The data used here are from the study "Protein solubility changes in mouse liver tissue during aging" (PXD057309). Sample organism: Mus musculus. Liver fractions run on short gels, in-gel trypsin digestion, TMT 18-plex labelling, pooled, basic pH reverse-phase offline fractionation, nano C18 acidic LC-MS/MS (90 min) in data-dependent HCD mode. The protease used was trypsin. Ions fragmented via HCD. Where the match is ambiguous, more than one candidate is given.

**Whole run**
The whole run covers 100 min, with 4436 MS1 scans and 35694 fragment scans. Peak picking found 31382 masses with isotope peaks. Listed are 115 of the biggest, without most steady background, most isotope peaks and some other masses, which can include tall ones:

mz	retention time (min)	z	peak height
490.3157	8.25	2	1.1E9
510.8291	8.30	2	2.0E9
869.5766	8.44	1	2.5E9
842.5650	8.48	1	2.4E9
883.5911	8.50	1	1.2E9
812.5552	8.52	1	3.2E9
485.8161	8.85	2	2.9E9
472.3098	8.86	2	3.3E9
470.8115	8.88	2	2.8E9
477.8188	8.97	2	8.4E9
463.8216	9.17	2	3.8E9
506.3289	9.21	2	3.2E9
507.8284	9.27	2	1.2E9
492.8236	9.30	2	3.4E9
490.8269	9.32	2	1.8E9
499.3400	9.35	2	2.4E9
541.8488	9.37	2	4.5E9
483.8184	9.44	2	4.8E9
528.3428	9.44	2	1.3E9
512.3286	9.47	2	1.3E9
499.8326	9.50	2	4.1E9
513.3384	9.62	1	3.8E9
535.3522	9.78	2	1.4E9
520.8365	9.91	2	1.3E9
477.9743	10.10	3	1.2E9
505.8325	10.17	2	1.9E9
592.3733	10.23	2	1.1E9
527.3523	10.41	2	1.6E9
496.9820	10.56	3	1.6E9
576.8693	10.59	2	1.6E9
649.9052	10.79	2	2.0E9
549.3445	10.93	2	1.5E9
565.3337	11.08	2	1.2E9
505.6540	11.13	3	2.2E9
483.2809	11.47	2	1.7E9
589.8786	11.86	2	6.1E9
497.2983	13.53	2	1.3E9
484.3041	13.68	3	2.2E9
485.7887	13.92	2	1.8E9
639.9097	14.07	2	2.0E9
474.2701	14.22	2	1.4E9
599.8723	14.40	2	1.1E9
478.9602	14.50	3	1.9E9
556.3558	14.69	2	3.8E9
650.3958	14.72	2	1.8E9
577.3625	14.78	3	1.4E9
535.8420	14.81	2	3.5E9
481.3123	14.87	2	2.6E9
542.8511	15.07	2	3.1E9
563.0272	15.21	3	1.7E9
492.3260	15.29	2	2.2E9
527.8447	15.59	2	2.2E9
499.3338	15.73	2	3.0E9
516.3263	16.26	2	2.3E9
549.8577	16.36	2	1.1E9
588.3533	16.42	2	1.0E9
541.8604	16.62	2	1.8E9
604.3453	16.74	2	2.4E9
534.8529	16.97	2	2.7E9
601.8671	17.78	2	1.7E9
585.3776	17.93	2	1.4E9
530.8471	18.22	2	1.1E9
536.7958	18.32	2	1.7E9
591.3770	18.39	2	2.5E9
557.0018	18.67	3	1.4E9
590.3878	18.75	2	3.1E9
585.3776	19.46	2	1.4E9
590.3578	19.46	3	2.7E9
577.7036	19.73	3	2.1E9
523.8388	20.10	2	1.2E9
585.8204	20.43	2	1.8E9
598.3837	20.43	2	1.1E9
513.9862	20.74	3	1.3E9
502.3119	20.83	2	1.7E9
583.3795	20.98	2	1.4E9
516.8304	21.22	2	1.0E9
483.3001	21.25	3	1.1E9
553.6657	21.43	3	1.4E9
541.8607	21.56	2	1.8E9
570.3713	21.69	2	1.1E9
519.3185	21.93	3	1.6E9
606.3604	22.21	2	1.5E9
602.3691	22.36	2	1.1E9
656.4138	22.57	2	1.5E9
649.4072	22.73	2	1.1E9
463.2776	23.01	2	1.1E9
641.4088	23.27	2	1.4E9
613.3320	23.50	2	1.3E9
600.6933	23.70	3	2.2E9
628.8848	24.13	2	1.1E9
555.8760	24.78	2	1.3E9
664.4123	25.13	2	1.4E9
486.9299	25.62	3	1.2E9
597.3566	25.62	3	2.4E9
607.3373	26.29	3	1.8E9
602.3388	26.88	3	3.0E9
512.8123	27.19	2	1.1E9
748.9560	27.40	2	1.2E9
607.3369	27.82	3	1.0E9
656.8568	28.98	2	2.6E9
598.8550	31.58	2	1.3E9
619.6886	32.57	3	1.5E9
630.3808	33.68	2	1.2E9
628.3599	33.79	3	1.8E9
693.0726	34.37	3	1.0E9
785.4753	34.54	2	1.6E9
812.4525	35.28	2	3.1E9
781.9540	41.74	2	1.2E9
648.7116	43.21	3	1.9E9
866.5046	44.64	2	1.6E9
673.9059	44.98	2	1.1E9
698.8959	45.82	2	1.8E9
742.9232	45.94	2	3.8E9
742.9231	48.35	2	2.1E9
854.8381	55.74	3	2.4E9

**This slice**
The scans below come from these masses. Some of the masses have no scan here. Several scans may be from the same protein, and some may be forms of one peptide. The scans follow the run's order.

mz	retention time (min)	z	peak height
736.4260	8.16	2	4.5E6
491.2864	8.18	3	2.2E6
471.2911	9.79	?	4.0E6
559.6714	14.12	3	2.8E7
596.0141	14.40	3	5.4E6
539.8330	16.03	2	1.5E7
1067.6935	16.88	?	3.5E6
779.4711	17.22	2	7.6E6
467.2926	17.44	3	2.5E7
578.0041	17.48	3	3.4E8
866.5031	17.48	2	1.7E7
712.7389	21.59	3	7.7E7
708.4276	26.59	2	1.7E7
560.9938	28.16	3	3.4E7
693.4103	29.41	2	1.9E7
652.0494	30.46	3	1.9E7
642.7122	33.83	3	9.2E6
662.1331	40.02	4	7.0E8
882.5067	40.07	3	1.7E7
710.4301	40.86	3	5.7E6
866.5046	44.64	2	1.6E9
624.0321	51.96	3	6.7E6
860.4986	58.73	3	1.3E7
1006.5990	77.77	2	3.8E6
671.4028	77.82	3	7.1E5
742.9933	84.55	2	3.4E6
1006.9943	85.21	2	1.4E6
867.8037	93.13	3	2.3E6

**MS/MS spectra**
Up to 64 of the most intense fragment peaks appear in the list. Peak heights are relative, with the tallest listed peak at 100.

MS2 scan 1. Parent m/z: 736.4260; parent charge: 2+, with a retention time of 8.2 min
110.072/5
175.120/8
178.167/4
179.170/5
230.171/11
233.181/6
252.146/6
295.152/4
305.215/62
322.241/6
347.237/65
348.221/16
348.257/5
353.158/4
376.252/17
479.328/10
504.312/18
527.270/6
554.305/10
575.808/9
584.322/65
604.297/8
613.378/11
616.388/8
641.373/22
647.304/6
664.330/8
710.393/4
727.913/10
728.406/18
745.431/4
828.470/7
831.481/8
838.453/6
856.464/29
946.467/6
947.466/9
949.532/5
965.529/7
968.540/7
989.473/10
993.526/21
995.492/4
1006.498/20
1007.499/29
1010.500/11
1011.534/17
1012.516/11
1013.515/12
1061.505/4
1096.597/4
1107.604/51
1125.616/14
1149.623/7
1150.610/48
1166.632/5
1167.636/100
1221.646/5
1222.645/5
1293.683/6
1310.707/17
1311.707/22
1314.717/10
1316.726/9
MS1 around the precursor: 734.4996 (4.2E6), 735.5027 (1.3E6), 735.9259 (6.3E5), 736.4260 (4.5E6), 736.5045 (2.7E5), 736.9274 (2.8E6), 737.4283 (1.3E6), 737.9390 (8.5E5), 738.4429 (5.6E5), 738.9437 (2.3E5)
Peak annotations:
110.072  imm(H)
175.120  y1
252.146  y4^2
305.215  tag ion
616.388  y5
710.393  b3-17
727.913  precursor-17^2
728.406  y6-17
745.431  y6
828.470  a4
838.453  b4-18
856.464  b4
993.526  y8-18
1011.534  y8
Sequence: [TMTpro]-RHEEILSQR
Posterior probability: 90%
From: Centrosomal protein 15 (Cep15, Q8BGD0)

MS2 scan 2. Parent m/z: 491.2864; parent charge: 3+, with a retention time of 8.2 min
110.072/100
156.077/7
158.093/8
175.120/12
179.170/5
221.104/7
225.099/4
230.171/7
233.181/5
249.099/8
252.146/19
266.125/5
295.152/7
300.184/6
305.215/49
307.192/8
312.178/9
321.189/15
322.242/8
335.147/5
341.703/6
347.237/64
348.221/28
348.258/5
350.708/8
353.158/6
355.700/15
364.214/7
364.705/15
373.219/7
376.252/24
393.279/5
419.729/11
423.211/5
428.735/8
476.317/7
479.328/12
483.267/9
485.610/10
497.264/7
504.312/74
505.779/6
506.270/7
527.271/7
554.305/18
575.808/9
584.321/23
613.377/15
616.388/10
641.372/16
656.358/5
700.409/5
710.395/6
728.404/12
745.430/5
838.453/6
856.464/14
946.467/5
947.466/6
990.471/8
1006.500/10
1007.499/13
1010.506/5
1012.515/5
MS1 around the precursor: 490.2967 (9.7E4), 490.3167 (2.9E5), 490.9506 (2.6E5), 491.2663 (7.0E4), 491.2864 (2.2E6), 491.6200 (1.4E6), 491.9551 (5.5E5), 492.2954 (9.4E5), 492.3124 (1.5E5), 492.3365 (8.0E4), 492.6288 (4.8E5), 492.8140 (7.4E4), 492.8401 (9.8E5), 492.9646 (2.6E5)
Same neutral mass as scan 1, in a different charge state and at about the same time. The peaks in common include that scan's b4, y1, y4^2, y5 and y6.
Peak annotations:
110.072  imm(H)
158.093  y1-17
175.120  y1
252.146  y4^2
300.184  y5-17^2
305.215  tag ion
355.700  b3-17^2
364.214  b3^2
364.705  y6-17^2
373.219  y6^2
419.729  b4-18^2
428.735  b4^2
485.610  precursor-17^3
497.264  y8-18^2
506.270  y8^2
616.388  y5
710.395  b3-17
728.404  y6-17
745.430  y6
838.453  b4-18
856.464  b4
Sequence: [TMTpro]-RHEEILSQR
Posterior probability: 90%
From: Centrosomal protein 15 (Cep15, Q8BGD0)

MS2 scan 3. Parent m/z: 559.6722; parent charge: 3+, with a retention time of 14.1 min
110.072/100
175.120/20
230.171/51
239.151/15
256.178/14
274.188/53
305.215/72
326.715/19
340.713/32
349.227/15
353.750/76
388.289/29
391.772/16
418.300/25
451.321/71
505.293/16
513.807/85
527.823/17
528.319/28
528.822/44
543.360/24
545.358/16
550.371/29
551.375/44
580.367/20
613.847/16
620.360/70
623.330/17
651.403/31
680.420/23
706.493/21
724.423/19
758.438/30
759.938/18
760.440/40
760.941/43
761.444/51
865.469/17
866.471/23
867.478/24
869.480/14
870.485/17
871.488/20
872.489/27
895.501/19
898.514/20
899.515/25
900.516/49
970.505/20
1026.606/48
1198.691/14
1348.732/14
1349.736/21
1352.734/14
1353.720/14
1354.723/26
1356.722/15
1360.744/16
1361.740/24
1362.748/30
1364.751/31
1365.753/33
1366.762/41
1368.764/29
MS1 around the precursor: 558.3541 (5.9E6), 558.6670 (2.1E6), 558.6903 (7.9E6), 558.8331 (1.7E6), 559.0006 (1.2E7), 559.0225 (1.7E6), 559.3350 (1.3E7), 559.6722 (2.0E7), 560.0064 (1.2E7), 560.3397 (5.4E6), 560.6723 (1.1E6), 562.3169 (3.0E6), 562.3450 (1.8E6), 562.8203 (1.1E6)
Peak annotations: none
Sequence: no confident match

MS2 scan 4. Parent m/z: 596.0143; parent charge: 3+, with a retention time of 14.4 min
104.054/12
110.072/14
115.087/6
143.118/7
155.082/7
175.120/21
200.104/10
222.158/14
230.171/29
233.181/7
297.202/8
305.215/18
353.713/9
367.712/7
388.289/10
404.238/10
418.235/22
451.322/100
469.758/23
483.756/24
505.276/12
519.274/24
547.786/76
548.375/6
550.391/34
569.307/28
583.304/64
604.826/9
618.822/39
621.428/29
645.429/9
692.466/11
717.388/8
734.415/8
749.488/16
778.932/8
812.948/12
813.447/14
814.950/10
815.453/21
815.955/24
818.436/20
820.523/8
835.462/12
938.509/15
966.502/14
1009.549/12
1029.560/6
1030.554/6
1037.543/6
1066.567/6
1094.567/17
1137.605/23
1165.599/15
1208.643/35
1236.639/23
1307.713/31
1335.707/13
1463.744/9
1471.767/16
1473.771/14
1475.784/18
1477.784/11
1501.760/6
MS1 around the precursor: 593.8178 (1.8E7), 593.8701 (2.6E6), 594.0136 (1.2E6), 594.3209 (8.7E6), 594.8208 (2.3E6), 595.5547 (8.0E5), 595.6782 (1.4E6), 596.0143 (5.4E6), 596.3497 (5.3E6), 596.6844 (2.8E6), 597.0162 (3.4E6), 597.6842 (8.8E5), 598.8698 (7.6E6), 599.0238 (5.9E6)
Peak annotations:
104.054  imm(M)
200.104  int. AGA
305.215  tag ion
367.712  b4^2
418.235  b5^2
451.322  y1
483.756  b6^2
519.274  b7^2
547.786  b8^2
550.391  y2
583.304  b9^2
618.822  b10^2
621.428  y3
692.466  y4
717.388  b4-17
734.415  b4
749.488  y5
818.436  b5-17
820.523  y6
835.462  b5
938.509  a6
966.502  b6
1009.549  a7
1037.543  b7
1066.567  a8
1094.567  b8
1137.605  a9
1165.599  b9
1208.643  a10
1236.639  b10
1307.713  a11
1335.707  b11
Sequence: [TMTpro]-RGSETMAGAAVK[TMTpro]
Posterior probability: 99%
From: NAD(P)H-hydrate epimerase (Naxe, Q8K4Z3)

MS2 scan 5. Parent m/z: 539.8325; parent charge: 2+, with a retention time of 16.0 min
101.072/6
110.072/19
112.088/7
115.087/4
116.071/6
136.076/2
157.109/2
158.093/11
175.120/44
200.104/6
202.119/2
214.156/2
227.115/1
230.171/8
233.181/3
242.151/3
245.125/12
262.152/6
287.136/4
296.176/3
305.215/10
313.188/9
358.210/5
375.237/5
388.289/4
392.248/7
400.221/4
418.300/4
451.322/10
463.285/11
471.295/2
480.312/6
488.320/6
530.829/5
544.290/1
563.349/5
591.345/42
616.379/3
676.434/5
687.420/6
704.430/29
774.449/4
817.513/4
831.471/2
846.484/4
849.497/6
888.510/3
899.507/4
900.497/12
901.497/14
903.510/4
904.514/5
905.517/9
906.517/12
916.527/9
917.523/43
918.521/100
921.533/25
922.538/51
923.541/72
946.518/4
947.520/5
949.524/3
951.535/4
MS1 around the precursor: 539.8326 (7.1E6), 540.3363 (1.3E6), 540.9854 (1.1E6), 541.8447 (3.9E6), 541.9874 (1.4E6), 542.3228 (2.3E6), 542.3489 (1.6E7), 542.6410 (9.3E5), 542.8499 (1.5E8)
Peak annotations:
101.072  imm(Q)
112.088  imm(R-17)
157.109  y1-18
158.093  y1-17
175.120  y1
245.125  y2-17
262.152  y2
305.215  tag ion
313.188  int. AQL
358.210  y3-17
375.237  y3
392.248  b1
463.285  b2
471.295  y4-17
488.320  y4
530.829  precursor-18^2
563.349  a3
591.345  b3
616.379  y5
676.434  a4
687.420  y6
704.430  b4
817.513  b5
Sequence: [TMTpro]-SAQLLSR
Posterior probability: 99%
From: Pyruvate kinase PKLR (Pklr, P53657) (or a close relative)

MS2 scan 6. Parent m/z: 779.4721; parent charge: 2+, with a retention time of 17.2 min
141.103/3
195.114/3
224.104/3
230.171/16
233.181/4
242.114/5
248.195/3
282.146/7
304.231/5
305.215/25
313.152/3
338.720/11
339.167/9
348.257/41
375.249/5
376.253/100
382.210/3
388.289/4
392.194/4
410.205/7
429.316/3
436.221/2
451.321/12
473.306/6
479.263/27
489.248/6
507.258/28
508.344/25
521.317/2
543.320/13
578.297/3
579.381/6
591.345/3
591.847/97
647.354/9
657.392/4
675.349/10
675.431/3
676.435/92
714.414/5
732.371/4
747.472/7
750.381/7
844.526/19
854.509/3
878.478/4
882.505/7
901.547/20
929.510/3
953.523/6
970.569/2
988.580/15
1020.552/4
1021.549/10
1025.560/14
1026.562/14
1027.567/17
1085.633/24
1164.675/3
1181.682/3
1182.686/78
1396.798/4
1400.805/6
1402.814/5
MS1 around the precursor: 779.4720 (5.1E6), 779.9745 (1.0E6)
Peak annotations:
195.114  int. PP
224.104  int. PSG-18
242.114  int. PSG
282.146  int. PPS
305.215  tag ion
313.152  int. SGPA
339.167  int. PPSG
348.257  a1
376.253  b1
410.205  int. PSGPA
436.221  int. PPSGP
451.321  y1
473.306  b2
507.258  int. PPSGPA
508.344  y2
543.320  y9^2
579.381  y3
591.847  y10^2
657.392  b4
676.435  y4
714.414  b5
747.472  y5
844.526  y6
854.509  a7
882.505  b7
901.547  y7
970.569  y8-18
988.580  y8
1085.633  y9
1164.675  y10-18
1182.686  y10
Sequence: [TMTpro]-APPSGPAPAGK[TMTpro]
Posterior probability: 99%
From: Coiled-coil and C2 domain-containing protein 1A (Cc2d1a, Q8K1A6)

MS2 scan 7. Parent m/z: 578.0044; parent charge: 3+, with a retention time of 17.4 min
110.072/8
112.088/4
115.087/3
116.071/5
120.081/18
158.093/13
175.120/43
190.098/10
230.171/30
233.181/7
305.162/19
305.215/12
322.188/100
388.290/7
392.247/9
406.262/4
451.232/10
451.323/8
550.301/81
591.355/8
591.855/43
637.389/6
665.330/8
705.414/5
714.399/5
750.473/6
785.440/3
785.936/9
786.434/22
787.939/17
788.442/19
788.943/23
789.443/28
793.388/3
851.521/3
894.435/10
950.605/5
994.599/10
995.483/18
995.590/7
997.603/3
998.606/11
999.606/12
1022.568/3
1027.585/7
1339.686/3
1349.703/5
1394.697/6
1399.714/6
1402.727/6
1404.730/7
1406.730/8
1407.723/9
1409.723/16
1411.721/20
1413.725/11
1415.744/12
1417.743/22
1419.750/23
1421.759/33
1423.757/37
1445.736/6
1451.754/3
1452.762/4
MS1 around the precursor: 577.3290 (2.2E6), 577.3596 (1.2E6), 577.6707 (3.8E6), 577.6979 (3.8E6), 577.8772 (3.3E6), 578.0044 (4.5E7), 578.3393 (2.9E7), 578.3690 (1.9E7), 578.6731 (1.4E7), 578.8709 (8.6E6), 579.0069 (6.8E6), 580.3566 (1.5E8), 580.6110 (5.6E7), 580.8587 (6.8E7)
Peak annotations:
112.088  imm(R-17)
120.081  imm(F)
158.093  y1-17
175.120  y1
305.162  y2-17
305.215  tag ion
322.188  y2
451.232  y3
550.301  y4
591.855  b5^2
665.330  y5
793.388  y6
894.435  y7
995.483  y8
Sequence: [TMTpro]-K[TMTpro]TTQDVEFR
Posterior probability: 99%
From: Cytochrome P450 2C70 (Cyp2c70, Q91W64)

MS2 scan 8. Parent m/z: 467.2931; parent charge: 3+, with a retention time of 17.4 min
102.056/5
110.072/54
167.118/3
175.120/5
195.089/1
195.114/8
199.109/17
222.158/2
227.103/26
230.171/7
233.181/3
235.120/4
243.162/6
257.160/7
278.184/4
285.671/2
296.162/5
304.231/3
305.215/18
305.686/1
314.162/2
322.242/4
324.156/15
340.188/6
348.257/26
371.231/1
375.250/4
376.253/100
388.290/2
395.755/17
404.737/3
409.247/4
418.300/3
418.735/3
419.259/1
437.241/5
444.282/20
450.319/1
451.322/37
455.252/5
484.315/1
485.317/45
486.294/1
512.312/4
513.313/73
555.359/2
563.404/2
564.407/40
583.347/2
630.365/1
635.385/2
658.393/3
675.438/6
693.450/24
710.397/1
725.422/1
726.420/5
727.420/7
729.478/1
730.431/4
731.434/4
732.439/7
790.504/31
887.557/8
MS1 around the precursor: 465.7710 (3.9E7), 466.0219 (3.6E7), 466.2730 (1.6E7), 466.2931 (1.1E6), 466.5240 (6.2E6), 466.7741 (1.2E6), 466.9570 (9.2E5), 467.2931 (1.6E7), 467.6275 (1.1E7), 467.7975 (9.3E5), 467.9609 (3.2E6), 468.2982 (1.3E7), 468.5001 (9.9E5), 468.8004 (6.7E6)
Peak annotations:
102.056  imm(E)
110.072  imm(H)
167.118  int. PP-28
195.114  int. PP
199.109  int. PE-28
227.103  int. PE
235.120  int. HP
257.160  b2^2
305.215  tag ion
305.686  b3^2
324.156  int. PPE
340.188  int. PEL
348.257  a1
376.253  b1
395.755  y4^2
418.735  b5^2
437.241  int. PPEL
444.282  y5^2
451.322  y1
485.317  a2
513.313  b2
564.407  y2
675.438  y3-18
693.450  y3
790.504  y4
887.557  y5
Sequence: [TMTpro]-AHPPELK[TMTpro]
Posterior probability: 99%
From: Small nuclear ribonucleoprotein G (Snrpg, P62309)

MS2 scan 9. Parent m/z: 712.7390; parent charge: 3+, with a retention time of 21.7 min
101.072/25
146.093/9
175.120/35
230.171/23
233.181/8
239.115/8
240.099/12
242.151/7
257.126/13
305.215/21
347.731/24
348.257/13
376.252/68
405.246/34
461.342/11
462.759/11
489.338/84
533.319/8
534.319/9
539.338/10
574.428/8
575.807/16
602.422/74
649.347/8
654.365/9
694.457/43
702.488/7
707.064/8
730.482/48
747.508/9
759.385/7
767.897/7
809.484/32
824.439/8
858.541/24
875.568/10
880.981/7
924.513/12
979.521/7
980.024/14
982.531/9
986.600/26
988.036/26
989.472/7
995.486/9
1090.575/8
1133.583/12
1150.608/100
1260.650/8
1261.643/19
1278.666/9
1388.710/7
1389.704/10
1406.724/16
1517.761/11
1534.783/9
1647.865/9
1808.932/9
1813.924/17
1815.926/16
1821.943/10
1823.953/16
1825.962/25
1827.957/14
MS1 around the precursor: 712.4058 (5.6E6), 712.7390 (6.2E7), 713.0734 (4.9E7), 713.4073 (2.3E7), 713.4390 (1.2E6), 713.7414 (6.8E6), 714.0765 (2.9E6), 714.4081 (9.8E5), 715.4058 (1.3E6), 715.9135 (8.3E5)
Peak annotations:
101.072  imm(Q)
175.120  y1
242.151  int. LQ
257.126  int. QQ
305.215  tag ion
347.731  y3^2
348.257  a1
376.252  b1
405.246  y4^2
461.342  a2
462.759  y5^2
489.338  b2
574.428  a3
575.807  y7^2
602.422  b3
694.457  y3
702.488  a4
707.064  precursor-17^3
730.482  b4
759.385  y10-17^2
767.897  y10^2
809.484  y4
824.439  y11^2
858.541  b5
880.981  y12^2
924.513  y5
986.600  b6
1133.583  y7-17
1150.608  y7
1260.650  y8-18
1261.643  y8-17
1278.666  y8
1388.710  y9-18
1389.704  y9-17
1406.724  y9
1517.761  y10-17
1534.783  y10
1647.865  y11
Sequence: [TMTpro]-ALLQQQPEDDSK[TMTpro]R
Posterior probability: 99%
From: Signal recognition particle subunit SRP68 (Srp68, Q8BMA6)

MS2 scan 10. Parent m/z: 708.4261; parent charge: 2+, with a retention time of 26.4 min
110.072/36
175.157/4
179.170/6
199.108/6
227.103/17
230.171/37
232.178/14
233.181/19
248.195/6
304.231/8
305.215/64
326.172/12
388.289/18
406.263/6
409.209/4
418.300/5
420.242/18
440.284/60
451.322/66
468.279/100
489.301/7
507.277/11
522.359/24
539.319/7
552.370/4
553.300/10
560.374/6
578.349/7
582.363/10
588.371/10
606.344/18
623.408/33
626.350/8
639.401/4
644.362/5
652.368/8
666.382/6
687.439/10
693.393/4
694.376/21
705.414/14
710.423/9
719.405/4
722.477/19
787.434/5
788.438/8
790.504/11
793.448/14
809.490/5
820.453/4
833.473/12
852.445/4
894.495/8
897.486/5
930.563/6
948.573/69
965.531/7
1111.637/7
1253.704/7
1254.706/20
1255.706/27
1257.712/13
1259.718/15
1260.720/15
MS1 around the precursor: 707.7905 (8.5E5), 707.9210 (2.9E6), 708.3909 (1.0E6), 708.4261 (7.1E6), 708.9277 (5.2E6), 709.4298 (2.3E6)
Peak annotations:
199.108  int. PE-28
227.103  int. PE
305.215  tag ion
326.172  int. PEV
440.284  a1
451.322  y1
468.279  b1
522.359  y2
623.408  y3
666.382  a3
694.376  b3
722.477  y4
793.448  b4
894.495  b5
930.563  y6-18
948.573  y6
965.531  b6
Sequence: [TMTpro]-YPEVTAK[TMTpro]
Posterior probability: 99%
From: Cytochrome P450 2C70 (Cyp2c70, Q91W64)

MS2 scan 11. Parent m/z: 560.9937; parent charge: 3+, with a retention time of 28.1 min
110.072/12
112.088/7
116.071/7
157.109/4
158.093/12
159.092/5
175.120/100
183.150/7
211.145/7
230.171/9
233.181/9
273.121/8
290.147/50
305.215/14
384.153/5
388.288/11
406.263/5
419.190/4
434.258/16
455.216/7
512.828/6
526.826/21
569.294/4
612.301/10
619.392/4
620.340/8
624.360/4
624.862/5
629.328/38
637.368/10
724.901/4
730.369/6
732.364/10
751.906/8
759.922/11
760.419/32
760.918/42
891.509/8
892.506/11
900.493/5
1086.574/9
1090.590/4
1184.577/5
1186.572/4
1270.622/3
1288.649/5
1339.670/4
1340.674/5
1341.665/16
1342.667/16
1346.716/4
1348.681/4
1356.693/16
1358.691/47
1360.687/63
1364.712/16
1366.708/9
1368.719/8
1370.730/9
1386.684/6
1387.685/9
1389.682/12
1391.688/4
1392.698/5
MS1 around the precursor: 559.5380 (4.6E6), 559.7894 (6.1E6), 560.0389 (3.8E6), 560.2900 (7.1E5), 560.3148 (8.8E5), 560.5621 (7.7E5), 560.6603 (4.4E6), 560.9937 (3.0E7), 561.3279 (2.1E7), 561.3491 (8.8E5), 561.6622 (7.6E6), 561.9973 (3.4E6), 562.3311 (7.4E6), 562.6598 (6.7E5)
Peak annotations:
112.088  imm(R-17)
157.109  y1-18
158.093  y1-17
159.092  imm(W)
175.120  y1
273.121  y2-17
290.147  y2
305.215  tag ion
406.263  a1
419.190  y3
434.258  b1
455.216  int. PLED
526.826  b3^2
612.301  y5-17
620.340  b2
624.360  y7^2
624.862  y7^2+i
629.328  y5
Sequence: [TMTpro]-EWK[TMTpro]PLEDR
Posterior probability: 99%
From: Choline transporter-like protein 1 (Slc44a1, Q6X893)

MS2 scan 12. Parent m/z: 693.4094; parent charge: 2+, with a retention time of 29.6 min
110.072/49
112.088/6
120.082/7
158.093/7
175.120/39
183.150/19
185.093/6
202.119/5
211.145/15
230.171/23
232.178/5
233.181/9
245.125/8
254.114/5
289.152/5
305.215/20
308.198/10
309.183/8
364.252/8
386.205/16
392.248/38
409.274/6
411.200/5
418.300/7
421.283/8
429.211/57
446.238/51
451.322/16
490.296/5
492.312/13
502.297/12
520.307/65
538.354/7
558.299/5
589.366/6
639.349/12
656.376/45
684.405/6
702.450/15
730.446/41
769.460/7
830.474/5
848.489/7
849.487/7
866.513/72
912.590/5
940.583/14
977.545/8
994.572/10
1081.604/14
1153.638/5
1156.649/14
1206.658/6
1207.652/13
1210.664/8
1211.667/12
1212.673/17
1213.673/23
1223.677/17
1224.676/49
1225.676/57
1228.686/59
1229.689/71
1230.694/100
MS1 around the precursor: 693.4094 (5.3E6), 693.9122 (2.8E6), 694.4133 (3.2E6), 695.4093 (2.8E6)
Peak annotations:
112.088  imm(R-17)
158.093  y1-17
175.120  y1
183.150  int. PL-28
185.093  int. PS
211.145  int. PL
245.125  y2-17
305.215  tag ion
308.198  int. PLP
364.252  a1
392.248  b1
421.283  int. PLPI
429.211  y4-17
446.238  y4
492.312  a2
502.297  b2-18
520.307  b2
589.366  a3
639.349  y6-17
656.376  y6
684.405  precursor-18^2
702.450  a4
730.446  b4
769.460  y7
849.487  y8-17
866.513  y8
912.590  a6
940.583  b6
977.545  y9-17
994.572  y9
Sequence: [TMTpro]-SQPLPIPSSR
Posterior probability: 99%
From: Growth factor receptor-bound protein 7 (Grb7, Q03160)

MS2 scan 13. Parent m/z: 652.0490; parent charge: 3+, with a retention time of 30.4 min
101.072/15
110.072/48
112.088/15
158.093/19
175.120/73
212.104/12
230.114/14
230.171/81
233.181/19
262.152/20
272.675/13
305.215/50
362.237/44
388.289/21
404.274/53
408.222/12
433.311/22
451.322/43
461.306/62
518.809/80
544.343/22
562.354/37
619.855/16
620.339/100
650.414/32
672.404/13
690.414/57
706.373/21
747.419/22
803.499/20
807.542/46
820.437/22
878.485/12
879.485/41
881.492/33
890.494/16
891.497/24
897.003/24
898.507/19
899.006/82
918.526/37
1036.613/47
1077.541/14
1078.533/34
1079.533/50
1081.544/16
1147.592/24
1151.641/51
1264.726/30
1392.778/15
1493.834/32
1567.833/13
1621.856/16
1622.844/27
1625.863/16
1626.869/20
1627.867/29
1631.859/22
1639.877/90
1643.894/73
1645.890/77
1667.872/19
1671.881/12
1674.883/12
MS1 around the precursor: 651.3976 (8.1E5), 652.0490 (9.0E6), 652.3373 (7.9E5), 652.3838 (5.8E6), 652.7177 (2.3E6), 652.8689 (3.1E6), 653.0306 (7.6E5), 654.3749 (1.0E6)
Peak annotations:
101.072  imm(Q)
112.088  imm(R-17)
158.093  y1-17
175.120  y1
212.104  int. TQ-18
230.114  int. TQ
262.152  y2
305.215  tag ion
362.237  b1
404.274  y4^2
433.311  a2
461.306  b2
518.809  y6^2
544.343  b3-18
562.354  b3
672.404  b4-18
690.414  b4
747.419  y10^2
803.499  b5
807.542  y4
918.526  b6
1036.613  y6
1147.592  b8
1151.641  y7
1264.726  y8
1392.778  y9
1493.834  y10
Sequence: [TMTpro]-GVTQIDNDLK[TMTpro]SR
Posterior probability: 99%
From: V-type proton ATPase subunit C 1 (Atp6v1c1, Q9Z1G3)

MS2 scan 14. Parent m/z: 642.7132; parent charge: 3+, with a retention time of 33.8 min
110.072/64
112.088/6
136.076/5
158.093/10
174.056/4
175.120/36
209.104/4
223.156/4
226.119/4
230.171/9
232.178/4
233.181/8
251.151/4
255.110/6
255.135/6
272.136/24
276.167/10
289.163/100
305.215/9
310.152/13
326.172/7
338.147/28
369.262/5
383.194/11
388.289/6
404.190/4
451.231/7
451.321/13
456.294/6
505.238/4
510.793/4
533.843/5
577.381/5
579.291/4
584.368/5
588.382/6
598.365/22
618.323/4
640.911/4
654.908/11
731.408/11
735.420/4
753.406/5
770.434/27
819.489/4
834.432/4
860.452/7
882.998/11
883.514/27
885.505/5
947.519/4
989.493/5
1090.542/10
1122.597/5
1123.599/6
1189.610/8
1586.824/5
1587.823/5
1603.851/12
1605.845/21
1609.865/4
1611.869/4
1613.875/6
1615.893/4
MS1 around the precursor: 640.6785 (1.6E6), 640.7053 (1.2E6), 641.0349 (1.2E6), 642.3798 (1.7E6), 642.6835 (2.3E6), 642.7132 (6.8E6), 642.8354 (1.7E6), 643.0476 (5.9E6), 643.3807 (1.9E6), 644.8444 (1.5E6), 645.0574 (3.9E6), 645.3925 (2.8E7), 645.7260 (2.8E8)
Peak annotations:
112.088  imm(R-17)
158.093  y1-17
175.120  y1
272.136  y2-17
289.163  y2
305.215  tag ion
369.262  b1^2
404.190  y3
505.238  y4
533.843  b4^2
598.365  b5^2
618.323  y5
654.908  b6^2
731.408  y6
819.489  b9^2
860.452  y7
989.493  y8
1090.542  y9
1189.610  y10
Sequence: [TMTpro]-K[TMTpro]VTEELLTDNR
Posterior probability: 99%
From: Signal recognition particle subunit SRP68 (Srp68, Q8BMA6)

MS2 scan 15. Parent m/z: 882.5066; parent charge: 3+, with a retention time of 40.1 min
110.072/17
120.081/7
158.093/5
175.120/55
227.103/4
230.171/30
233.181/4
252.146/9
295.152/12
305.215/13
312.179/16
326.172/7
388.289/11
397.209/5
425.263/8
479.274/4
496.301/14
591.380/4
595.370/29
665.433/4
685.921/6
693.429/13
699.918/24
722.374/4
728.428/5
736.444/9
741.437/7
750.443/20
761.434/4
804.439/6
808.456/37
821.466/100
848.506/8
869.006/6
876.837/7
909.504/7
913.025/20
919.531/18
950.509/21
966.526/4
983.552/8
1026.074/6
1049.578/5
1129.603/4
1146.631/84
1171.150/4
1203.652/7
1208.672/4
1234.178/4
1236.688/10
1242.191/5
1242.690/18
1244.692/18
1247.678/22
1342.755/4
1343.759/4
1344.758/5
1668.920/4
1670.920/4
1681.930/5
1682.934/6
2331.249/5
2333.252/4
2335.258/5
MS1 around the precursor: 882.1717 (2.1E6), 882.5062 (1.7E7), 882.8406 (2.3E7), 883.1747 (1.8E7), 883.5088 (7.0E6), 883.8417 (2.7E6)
Peak annotations:
110.072  imm(H)
120.081  imm(F)
158.093  y1-17
175.120  y1
227.103  int. EP
295.152  y2-17
305.215  tag ion
312.179  y2
326.172  int. PVE
397.209  int. PEVA
425.263  y3
479.274  y4-17
496.301  y4
591.380  int. TGK[TMTpro]
595.370  y5
665.433  a3
693.429  b3
699.918  b7^2
741.437  b8-18^2
750.443  b8^2
804.439  y7-17
808.456  b4
821.466  y7
848.506  b10^2
869.006  y13^2
876.837  precursor-17^3
909.504  b5
913.025  b11^2
919.531  y14^2
950.509  y8
966.526  b6
1026.074  b13^2
1049.578  y9
1129.603  y10-17
1146.631  y10
1247.678  y11
Sequence: [Acetyl]-AFK[TMTpro]DTGK[TMTpro]TPVEPEVAIHR
Posterior probability: 99%
From: Small ribosomal subunit protein uS10 (Rps20, P60867)

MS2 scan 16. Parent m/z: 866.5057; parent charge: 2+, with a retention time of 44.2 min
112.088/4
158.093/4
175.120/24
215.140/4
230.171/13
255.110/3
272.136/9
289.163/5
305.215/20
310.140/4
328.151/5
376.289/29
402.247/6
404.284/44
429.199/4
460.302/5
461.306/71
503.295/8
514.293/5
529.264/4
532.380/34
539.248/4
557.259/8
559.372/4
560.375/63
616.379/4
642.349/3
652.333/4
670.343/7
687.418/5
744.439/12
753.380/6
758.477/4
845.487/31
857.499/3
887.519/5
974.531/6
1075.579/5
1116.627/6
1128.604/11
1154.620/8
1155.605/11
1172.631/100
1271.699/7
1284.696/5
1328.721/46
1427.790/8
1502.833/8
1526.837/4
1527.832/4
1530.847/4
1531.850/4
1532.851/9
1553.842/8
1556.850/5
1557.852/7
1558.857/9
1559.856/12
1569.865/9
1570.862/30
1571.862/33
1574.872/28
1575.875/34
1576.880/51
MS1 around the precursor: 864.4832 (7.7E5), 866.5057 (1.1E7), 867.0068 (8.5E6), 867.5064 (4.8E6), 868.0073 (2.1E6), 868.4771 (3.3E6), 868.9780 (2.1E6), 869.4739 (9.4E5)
Peak annotations:
112.088  imm(R-17)
158.093  y1-17
175.120  y1
215.140  int. LT
272.136  y2-17
289.163  y2
305.215  tag ion
310.140  int. PTE-18
328.151  int. PTE
376.289  a1
402.247  y3
404.284  b1
429.199  int. PTET
461.306  b2
503.295  y4
532.380  a3
557.259  int. PTETGA
560.375  b3
616.379  y5
687.418  y6
744.439  y7
758.477  b5
845.487  y8
857.499  precursor-18^2
887.519  b6
974.531  y9
1075.579  y10
1116.627  b9
1154.620  y11-18
1155.605  y11-17
1172.631  y11
1271.699  y12
1328.721  y13
Sequence: [TMTpro]-VGVPTETGALTLNR
Posterior probability: 99%
From: 3-ketoacyl-CoA thiolase, mitochondrial (Acaa2, Q8BWT1)

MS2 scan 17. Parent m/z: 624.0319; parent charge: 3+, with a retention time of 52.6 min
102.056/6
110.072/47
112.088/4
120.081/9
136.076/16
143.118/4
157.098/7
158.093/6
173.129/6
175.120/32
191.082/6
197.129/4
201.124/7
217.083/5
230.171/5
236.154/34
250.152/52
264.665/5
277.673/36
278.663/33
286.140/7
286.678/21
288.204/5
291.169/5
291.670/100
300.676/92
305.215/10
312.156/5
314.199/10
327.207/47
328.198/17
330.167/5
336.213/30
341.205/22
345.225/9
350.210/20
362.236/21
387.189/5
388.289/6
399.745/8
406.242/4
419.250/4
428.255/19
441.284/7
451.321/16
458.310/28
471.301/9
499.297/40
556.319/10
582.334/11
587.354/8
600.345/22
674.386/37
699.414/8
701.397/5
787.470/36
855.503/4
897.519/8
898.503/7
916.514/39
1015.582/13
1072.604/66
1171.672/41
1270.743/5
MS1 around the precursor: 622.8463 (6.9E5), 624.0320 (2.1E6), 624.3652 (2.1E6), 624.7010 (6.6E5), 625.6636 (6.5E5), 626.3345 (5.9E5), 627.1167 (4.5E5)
Peak annotations:
102.056  imm(E)
110.072  imm(H)
112.088  imm(R-17)
157.098  int. VG
158.093  y1-17
173.129  int. TV-28
175.120  y1
201.124  int. TV
217.083  int. SE
250.152  b2^2
286.140  int. GVE
288.204  y2
291.670  b3-18^2
300.676  b3^2
305.215  tag ion
312.156  int. EIS-18
328.198  y3-17
330.167  int. EIS
341.205  b4-18^2
345.225  y3
350.210  b4^2
362.236  b1
387.189  int. SEIG
399.745  b5^2
419.250  b6-18^2
428.255  b6^2
441.284  y4-17
458.310  y4
471.301  a2
499.297  b2
582.334  b3-18
587.354  y5
600.345  b3
674.386  y6
699.414  b4
787.470  y7
855.503  b6
898.503  y8-18
916.514  y8
1015.582  y9
1072.604  y10
1171.672  y11
1270.743  y12
Sequence: [TMTpro]-GHTVVGVEISEIGIR
Posterior probability: 99%
From: Thiopurine S-methyltransferase (Tpmt, O55060)

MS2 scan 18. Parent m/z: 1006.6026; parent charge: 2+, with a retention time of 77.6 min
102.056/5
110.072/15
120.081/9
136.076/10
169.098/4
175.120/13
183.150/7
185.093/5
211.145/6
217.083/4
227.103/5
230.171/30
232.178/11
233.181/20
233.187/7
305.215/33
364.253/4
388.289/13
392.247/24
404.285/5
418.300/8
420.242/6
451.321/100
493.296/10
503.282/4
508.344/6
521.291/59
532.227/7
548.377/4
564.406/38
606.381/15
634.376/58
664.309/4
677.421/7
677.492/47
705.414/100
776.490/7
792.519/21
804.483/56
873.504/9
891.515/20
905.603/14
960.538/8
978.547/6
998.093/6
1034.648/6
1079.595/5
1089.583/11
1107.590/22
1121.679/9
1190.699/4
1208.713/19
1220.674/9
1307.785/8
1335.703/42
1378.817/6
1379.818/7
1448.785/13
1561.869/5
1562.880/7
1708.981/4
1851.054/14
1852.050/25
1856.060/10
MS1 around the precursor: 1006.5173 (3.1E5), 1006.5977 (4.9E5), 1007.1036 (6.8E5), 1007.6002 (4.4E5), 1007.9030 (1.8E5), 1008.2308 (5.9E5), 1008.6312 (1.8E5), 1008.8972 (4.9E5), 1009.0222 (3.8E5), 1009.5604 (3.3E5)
Peak annotations:
102.056  imm(E)
217.083  int. SE
305.215  tag ion
364.253  a1
392.247  b1
451.321  y1
493.296  a2
503.282  b2-18
521.291  b2
564.406  y2
606.381  a3
634.376  b3
677.421  a4
677.492  y3
705.414  b4
776.490  a5
792.519  y4
804.483  b5
873.504  b6-18
891.515  b6
905.603  y5
960.538  b7-18
978.547  b7
1034.648  y6
1079.595  a8
1089.583  b8-18
1107.590  b8
1121.679  y7
1190.699  y8-18
1208.713  y8
1220.674  b9
1307.785  y9
1335.703  b10
1378.817  y10
1379.818  y10+i
1448.785  b11
1561.869  b12
1562.880  b12+i
Sequence: [TMTpro]-SELAVSSELDLLK[TMTpro]
Posterior probability: 99%
From: Galectin-3-binding protein (Lgals3bp, Q07797)

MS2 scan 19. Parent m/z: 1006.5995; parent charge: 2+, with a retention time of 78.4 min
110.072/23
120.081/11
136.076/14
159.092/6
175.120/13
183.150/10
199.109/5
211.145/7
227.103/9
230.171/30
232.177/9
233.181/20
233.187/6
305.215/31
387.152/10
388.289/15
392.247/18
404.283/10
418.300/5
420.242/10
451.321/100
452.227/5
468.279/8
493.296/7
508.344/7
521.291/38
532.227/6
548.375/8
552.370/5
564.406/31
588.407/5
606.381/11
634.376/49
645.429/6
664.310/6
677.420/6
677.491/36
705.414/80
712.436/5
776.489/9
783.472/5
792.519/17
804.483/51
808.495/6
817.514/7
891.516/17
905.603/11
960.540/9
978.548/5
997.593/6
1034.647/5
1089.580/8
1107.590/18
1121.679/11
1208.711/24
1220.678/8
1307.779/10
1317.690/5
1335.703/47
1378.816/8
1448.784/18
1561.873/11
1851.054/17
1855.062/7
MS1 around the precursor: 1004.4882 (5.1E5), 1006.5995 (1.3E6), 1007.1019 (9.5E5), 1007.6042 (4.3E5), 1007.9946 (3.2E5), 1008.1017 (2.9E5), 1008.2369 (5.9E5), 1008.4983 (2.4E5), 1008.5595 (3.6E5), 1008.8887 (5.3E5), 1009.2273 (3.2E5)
The same precursor as scan 18. The peaks in common include scan 18's y3, y4, y5, y6, y7, y8, y9 and y10.
Peak annotations:
305.215  tag ion
392.247  b1
451.321  y1
493.296  a2
521.291  b2
564.406  y2
606.381  a3
634.376  b3
677.420  a4
677.491  y3
705.414  b4
776.489  a5
792.519  y4
804.483  b5
891.516  b6
905.603  y5
960.540  b7-18
978.548  b7
997.593  precursor-18^2
1034.647  y6
1089.580  b8-18
1107.590  b8
1121.679  y7
1208.711  y8
1220.678  b9
1307.779  y9
1317.690  b10-18
1335.703  b10
1378.816  y10
1448.784  b11
1561.873  b12
Sequence: [TMTpro]-SELAVSSELDLLK[TMTpro]
Posterior probability: 99%
From: Galectin-3-binding protein (Lgals3bp, Q07797)

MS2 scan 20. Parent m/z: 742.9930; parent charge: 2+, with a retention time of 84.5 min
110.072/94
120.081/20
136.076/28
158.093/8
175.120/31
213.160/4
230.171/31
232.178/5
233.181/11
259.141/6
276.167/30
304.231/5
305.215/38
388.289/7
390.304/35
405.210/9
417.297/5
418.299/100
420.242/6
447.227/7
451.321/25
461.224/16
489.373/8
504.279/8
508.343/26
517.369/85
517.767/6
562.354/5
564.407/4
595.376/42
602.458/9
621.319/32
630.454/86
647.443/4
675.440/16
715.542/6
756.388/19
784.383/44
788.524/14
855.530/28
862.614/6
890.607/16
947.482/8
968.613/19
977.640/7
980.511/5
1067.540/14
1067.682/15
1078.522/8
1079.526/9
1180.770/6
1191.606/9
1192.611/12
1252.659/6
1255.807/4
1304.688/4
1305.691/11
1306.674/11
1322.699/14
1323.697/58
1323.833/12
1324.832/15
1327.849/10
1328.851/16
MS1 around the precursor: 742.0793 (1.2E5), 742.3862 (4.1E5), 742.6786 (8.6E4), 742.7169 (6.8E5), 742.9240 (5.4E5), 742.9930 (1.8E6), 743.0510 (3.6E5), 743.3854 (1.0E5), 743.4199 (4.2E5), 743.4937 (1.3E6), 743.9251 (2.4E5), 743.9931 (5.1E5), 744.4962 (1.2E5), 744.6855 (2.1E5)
Peak annotations:
120.081  imm(F)
213.160  int. VL
305.215  tag ion
390.304  a1
418.299  b1
451.321  y1
489.373  a2
508.343  y2
517.369  b2
595.376  y3
602.458  a3
630.454  b3
855.530  y5
862.614  a5
890.607  b5
968.613  y6
977.640  b6
1067.682  y7
Sequence: [TMTpro]-LVLLFSGK[TMTpro]
Posterior probability: 99%
From: Phosphomevalonate kinase (Pmvk, Q9D1G2)
Probably mixed in: [TMTpro]-ISGLIYEETR, charge 2, m/z 742.92; its peaks: y1 175.120, y2 276.167, y3 405.210, b3 562.354, b4 675.440, b5 788.524, y8 980.511, y9 1067.540

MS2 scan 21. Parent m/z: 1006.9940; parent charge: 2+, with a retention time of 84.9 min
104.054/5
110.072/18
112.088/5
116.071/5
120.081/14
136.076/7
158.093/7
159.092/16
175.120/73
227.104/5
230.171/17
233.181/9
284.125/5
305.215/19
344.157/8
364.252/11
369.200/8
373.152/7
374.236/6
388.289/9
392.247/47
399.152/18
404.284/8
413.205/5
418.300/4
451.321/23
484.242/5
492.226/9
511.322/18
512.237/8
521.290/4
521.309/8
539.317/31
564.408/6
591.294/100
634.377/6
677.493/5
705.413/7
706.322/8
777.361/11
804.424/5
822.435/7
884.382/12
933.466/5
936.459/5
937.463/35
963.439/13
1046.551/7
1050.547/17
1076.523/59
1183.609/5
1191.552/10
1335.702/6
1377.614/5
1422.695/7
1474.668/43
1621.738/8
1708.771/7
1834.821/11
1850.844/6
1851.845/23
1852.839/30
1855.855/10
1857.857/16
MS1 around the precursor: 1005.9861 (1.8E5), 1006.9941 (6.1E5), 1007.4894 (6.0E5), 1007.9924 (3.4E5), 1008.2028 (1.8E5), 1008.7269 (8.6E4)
Peak annotations:
104.054  imm(M)
112.088  imm(R-17)
120.081  imm(F)
158.093  y1-17
159.092  imm(W)
175.120  y1
284.125  int. PGE
305.215  tag ion
344.157  y3-17
364.252  a1
373.152  int. WAD
392.247  b1
399.152  int. PGED
492.226  y4
511.322  a2
512.237  int. PGEDI
521.309  b2-18
539.317  b2
591.294  y5
706.322  y6
777.361  y7
804.424  b5-18
822.435  b5
937.463  b6
963.439  y8
1050.547  b7
1076.523  y9
1191.552  y10
1377.614  y12
1422.695  b10
1474.668  y13
1621.738  y14
Sequence: [TMTpro]-SFPGEDIWADVMADR
Posterior probability: 99%
From: NAD-dependent protein deacetylase sirtuin-3 (Sirt3, Q8R104)

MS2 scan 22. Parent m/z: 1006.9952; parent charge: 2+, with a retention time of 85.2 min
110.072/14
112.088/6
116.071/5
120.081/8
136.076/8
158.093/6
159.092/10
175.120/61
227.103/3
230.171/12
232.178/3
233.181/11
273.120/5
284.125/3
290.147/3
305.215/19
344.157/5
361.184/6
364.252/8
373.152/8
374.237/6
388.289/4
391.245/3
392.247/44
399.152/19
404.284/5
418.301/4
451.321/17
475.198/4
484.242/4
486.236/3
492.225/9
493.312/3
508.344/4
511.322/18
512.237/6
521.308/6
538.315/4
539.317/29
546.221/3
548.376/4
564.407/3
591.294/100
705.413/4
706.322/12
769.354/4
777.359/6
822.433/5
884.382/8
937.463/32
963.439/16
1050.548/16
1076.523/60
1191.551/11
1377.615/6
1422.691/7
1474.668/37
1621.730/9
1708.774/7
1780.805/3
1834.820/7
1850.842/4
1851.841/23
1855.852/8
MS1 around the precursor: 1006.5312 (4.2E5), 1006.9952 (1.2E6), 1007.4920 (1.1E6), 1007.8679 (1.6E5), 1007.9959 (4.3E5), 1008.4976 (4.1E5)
The same precursor as scan 21 and at about the same time. The peaks in common include that scan's y6, y7, y8, y9, y10, y12, y13 and y14.
Peak annotations:
112.088  imm(R-17)
120.081  imm(F)
158.093  y1-17
159.092  imm(W)
175.120  y1
273.120  y2-17
284.125  int. PGE
290.147  y2
305.215  tag ion
344.157  y3-17
361.184  y3
364.252  a1
373.152  int. WAD
392.247  b1
399.152  int. PGED
475.198  y4-17
486.236  int. DIWA
492.225  y4
511.322  a2
512.237  int. PGEDI
521.308  b2-18
539.317  b2
591.294  y5
706.322  y6
777.359  y7
822.433  b5
937.463  b6
963.439  y8
1050.548  b7
1076.523  y9
1191.551  y10
1377.615  y12
1422.691  b10
1474.668  y13
1621.730  y14
Sequence: [TMTpro]-SFPGEDIWADVMADR
Posterior probability: 99%
From: NAD-dependent protein deacetylase sirtuin-3 (Sirt3, Q8R104)

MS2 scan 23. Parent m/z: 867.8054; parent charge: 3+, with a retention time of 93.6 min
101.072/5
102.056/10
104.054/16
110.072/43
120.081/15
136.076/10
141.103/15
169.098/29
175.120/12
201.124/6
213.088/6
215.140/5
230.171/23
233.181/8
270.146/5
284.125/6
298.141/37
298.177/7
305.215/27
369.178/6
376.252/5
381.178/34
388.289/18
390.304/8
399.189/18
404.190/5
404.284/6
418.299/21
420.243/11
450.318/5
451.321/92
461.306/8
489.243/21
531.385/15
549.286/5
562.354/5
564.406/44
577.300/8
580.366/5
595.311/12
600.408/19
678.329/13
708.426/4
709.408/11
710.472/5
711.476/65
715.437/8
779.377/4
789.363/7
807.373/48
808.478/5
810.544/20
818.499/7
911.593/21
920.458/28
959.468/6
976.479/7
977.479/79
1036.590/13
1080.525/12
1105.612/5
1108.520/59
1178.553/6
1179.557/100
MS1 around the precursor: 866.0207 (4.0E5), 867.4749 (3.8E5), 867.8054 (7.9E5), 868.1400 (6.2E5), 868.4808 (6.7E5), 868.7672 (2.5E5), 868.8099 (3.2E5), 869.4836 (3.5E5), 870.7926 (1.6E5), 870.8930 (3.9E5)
Peak annotations:
102.056  imm(E)
104.054  imm(M)
120.081  imm(F)
141.103  int. AP-28
169.098  int. AP
201.124  int. TV
215.140  int. TL
298.141  int. PAE
305.215  tag ion
369.178  int. APAE
399.189  int. PAET
420.243  b1
451.321  y1
549.286  b2
564.406  y2
678.329  b3
711.476  y3
779.377  a4
789.363  b4-18
807.373  b4
810.544  y4
911.593  y5
920.458  b5
959.468  b6-18
977.479  b6
1080.525  a7
1108.520  b7
1179.557  b8
Sequence: [TMTpro]-DEEELGMAPAETLTVFLK[TMTpro]
Posterior probability: 99%
From: Nucleotide sugar transporter SLC35D1 (Slc35d1, A2AKQ0)

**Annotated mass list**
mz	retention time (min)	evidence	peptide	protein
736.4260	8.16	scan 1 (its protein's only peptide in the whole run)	[TMTpro]-RHEEILSQR	Cep15 (rests on one peptide)
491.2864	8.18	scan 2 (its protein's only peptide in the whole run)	[TMTpro]-RHEEILSQR	Cep15 (rests on one peptide)
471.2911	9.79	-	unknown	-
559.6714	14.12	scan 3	unknown	-
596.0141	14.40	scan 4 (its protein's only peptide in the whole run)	[TMTpro]-RGSETMAGAAVK[TMTpro]	Naxe (rests on one peptide)
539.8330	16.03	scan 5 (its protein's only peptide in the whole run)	[TMTpro]-SAQLLSR	Pklr (or a close relative) (rests on one peptide)
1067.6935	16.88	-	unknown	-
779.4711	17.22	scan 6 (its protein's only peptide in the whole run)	[TMTpro]-APPSGPAPAGK[TMTpro]	Cc2d1a (rests on one peptide)
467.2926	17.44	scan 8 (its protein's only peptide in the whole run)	[TMTpro]-AHPPELK[TMTpro]	Snrpg (rests on one peptide)
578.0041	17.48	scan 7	[TMTpro]-K[TMTpro]TTQDVEFR	Cyp2c70
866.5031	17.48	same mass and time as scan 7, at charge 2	[TMTpro]-K[TMTpro]TTQDVEFR	Cyp2c70
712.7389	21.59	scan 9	[TMTpro]-ALLQQQPEDDSK[TMTpro]R	Srp68
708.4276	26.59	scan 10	[TMTpro]-YPEVTAK[TMTpro]	Cyp2c70
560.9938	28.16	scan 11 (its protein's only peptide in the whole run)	[TMTpro]-EWK[TMTpro]PLEDR	Slc44a1 (rests on one peptide)
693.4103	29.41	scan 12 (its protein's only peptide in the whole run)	[TMTpro]-SQPLPIPSSR	Grb7 (rests on one peptide)
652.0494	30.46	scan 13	[TMTpro]-GVTQIDNDLK[TMTpro]SR	Atp6v1c1
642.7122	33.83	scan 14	[TMTpro]-K[TMTpro]VTEELLTDNR	Srp68
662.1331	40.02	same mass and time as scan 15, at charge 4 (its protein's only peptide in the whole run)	[Acetyl]-AFK[TMTpro]DTGK[TMTpro]TPVEPEVAIHR	Rps20 (rests on one peptide)
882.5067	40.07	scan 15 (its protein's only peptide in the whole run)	[Acetyl]-AFK[TMTpro]DTGK[TMTpro]TPVEPEVAIHR	Rps20 (rests on one peptide)
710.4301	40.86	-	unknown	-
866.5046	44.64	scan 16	[TMTpro]-VGVPTETGALTLNR	Acaa2
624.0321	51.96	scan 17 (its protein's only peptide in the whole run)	[TMTpro]-GHTVVGVEISEIGIR	Tpmt (rests on one peptide)
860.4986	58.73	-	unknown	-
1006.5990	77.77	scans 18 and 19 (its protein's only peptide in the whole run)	[TMTpro]-SELAVSSELDLLK[TMTpro]	Lgals3bp (rests on one peptide)
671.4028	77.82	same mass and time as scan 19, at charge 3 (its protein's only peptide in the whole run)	[TMTpro]-SELAVSSELDLLK[TMTpro]	Lgals3bp (rests on one peptide)
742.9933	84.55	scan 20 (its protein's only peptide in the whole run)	[TMTpro]-LVLLFSGK[TMTpro]	Pmvk (rests on one peptide)
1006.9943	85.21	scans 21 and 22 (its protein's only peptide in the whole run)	[TMTpro]-SFPGEDIWADVMADR	Sirt3 (rests on one peptide)
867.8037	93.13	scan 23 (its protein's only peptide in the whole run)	[TMTpro]-DEEELGMAPAETLTVFLK[TMTpro]	Slc35d1 (rests on one peptide)

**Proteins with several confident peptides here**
- Scans 7 and 10: 2 peptides of Cytochrome P450 2C70 (Cyp2c70, Q91W64). These scans cover residues 315-321 and 368-376 of its 489 residues.
- Scans 9 and 14: 2 peptides of Signal recognition particle subunit SRP68 (Srp68, Q8BMA6). These scans cover residues 111-121 and 404-416 of its 625 residues.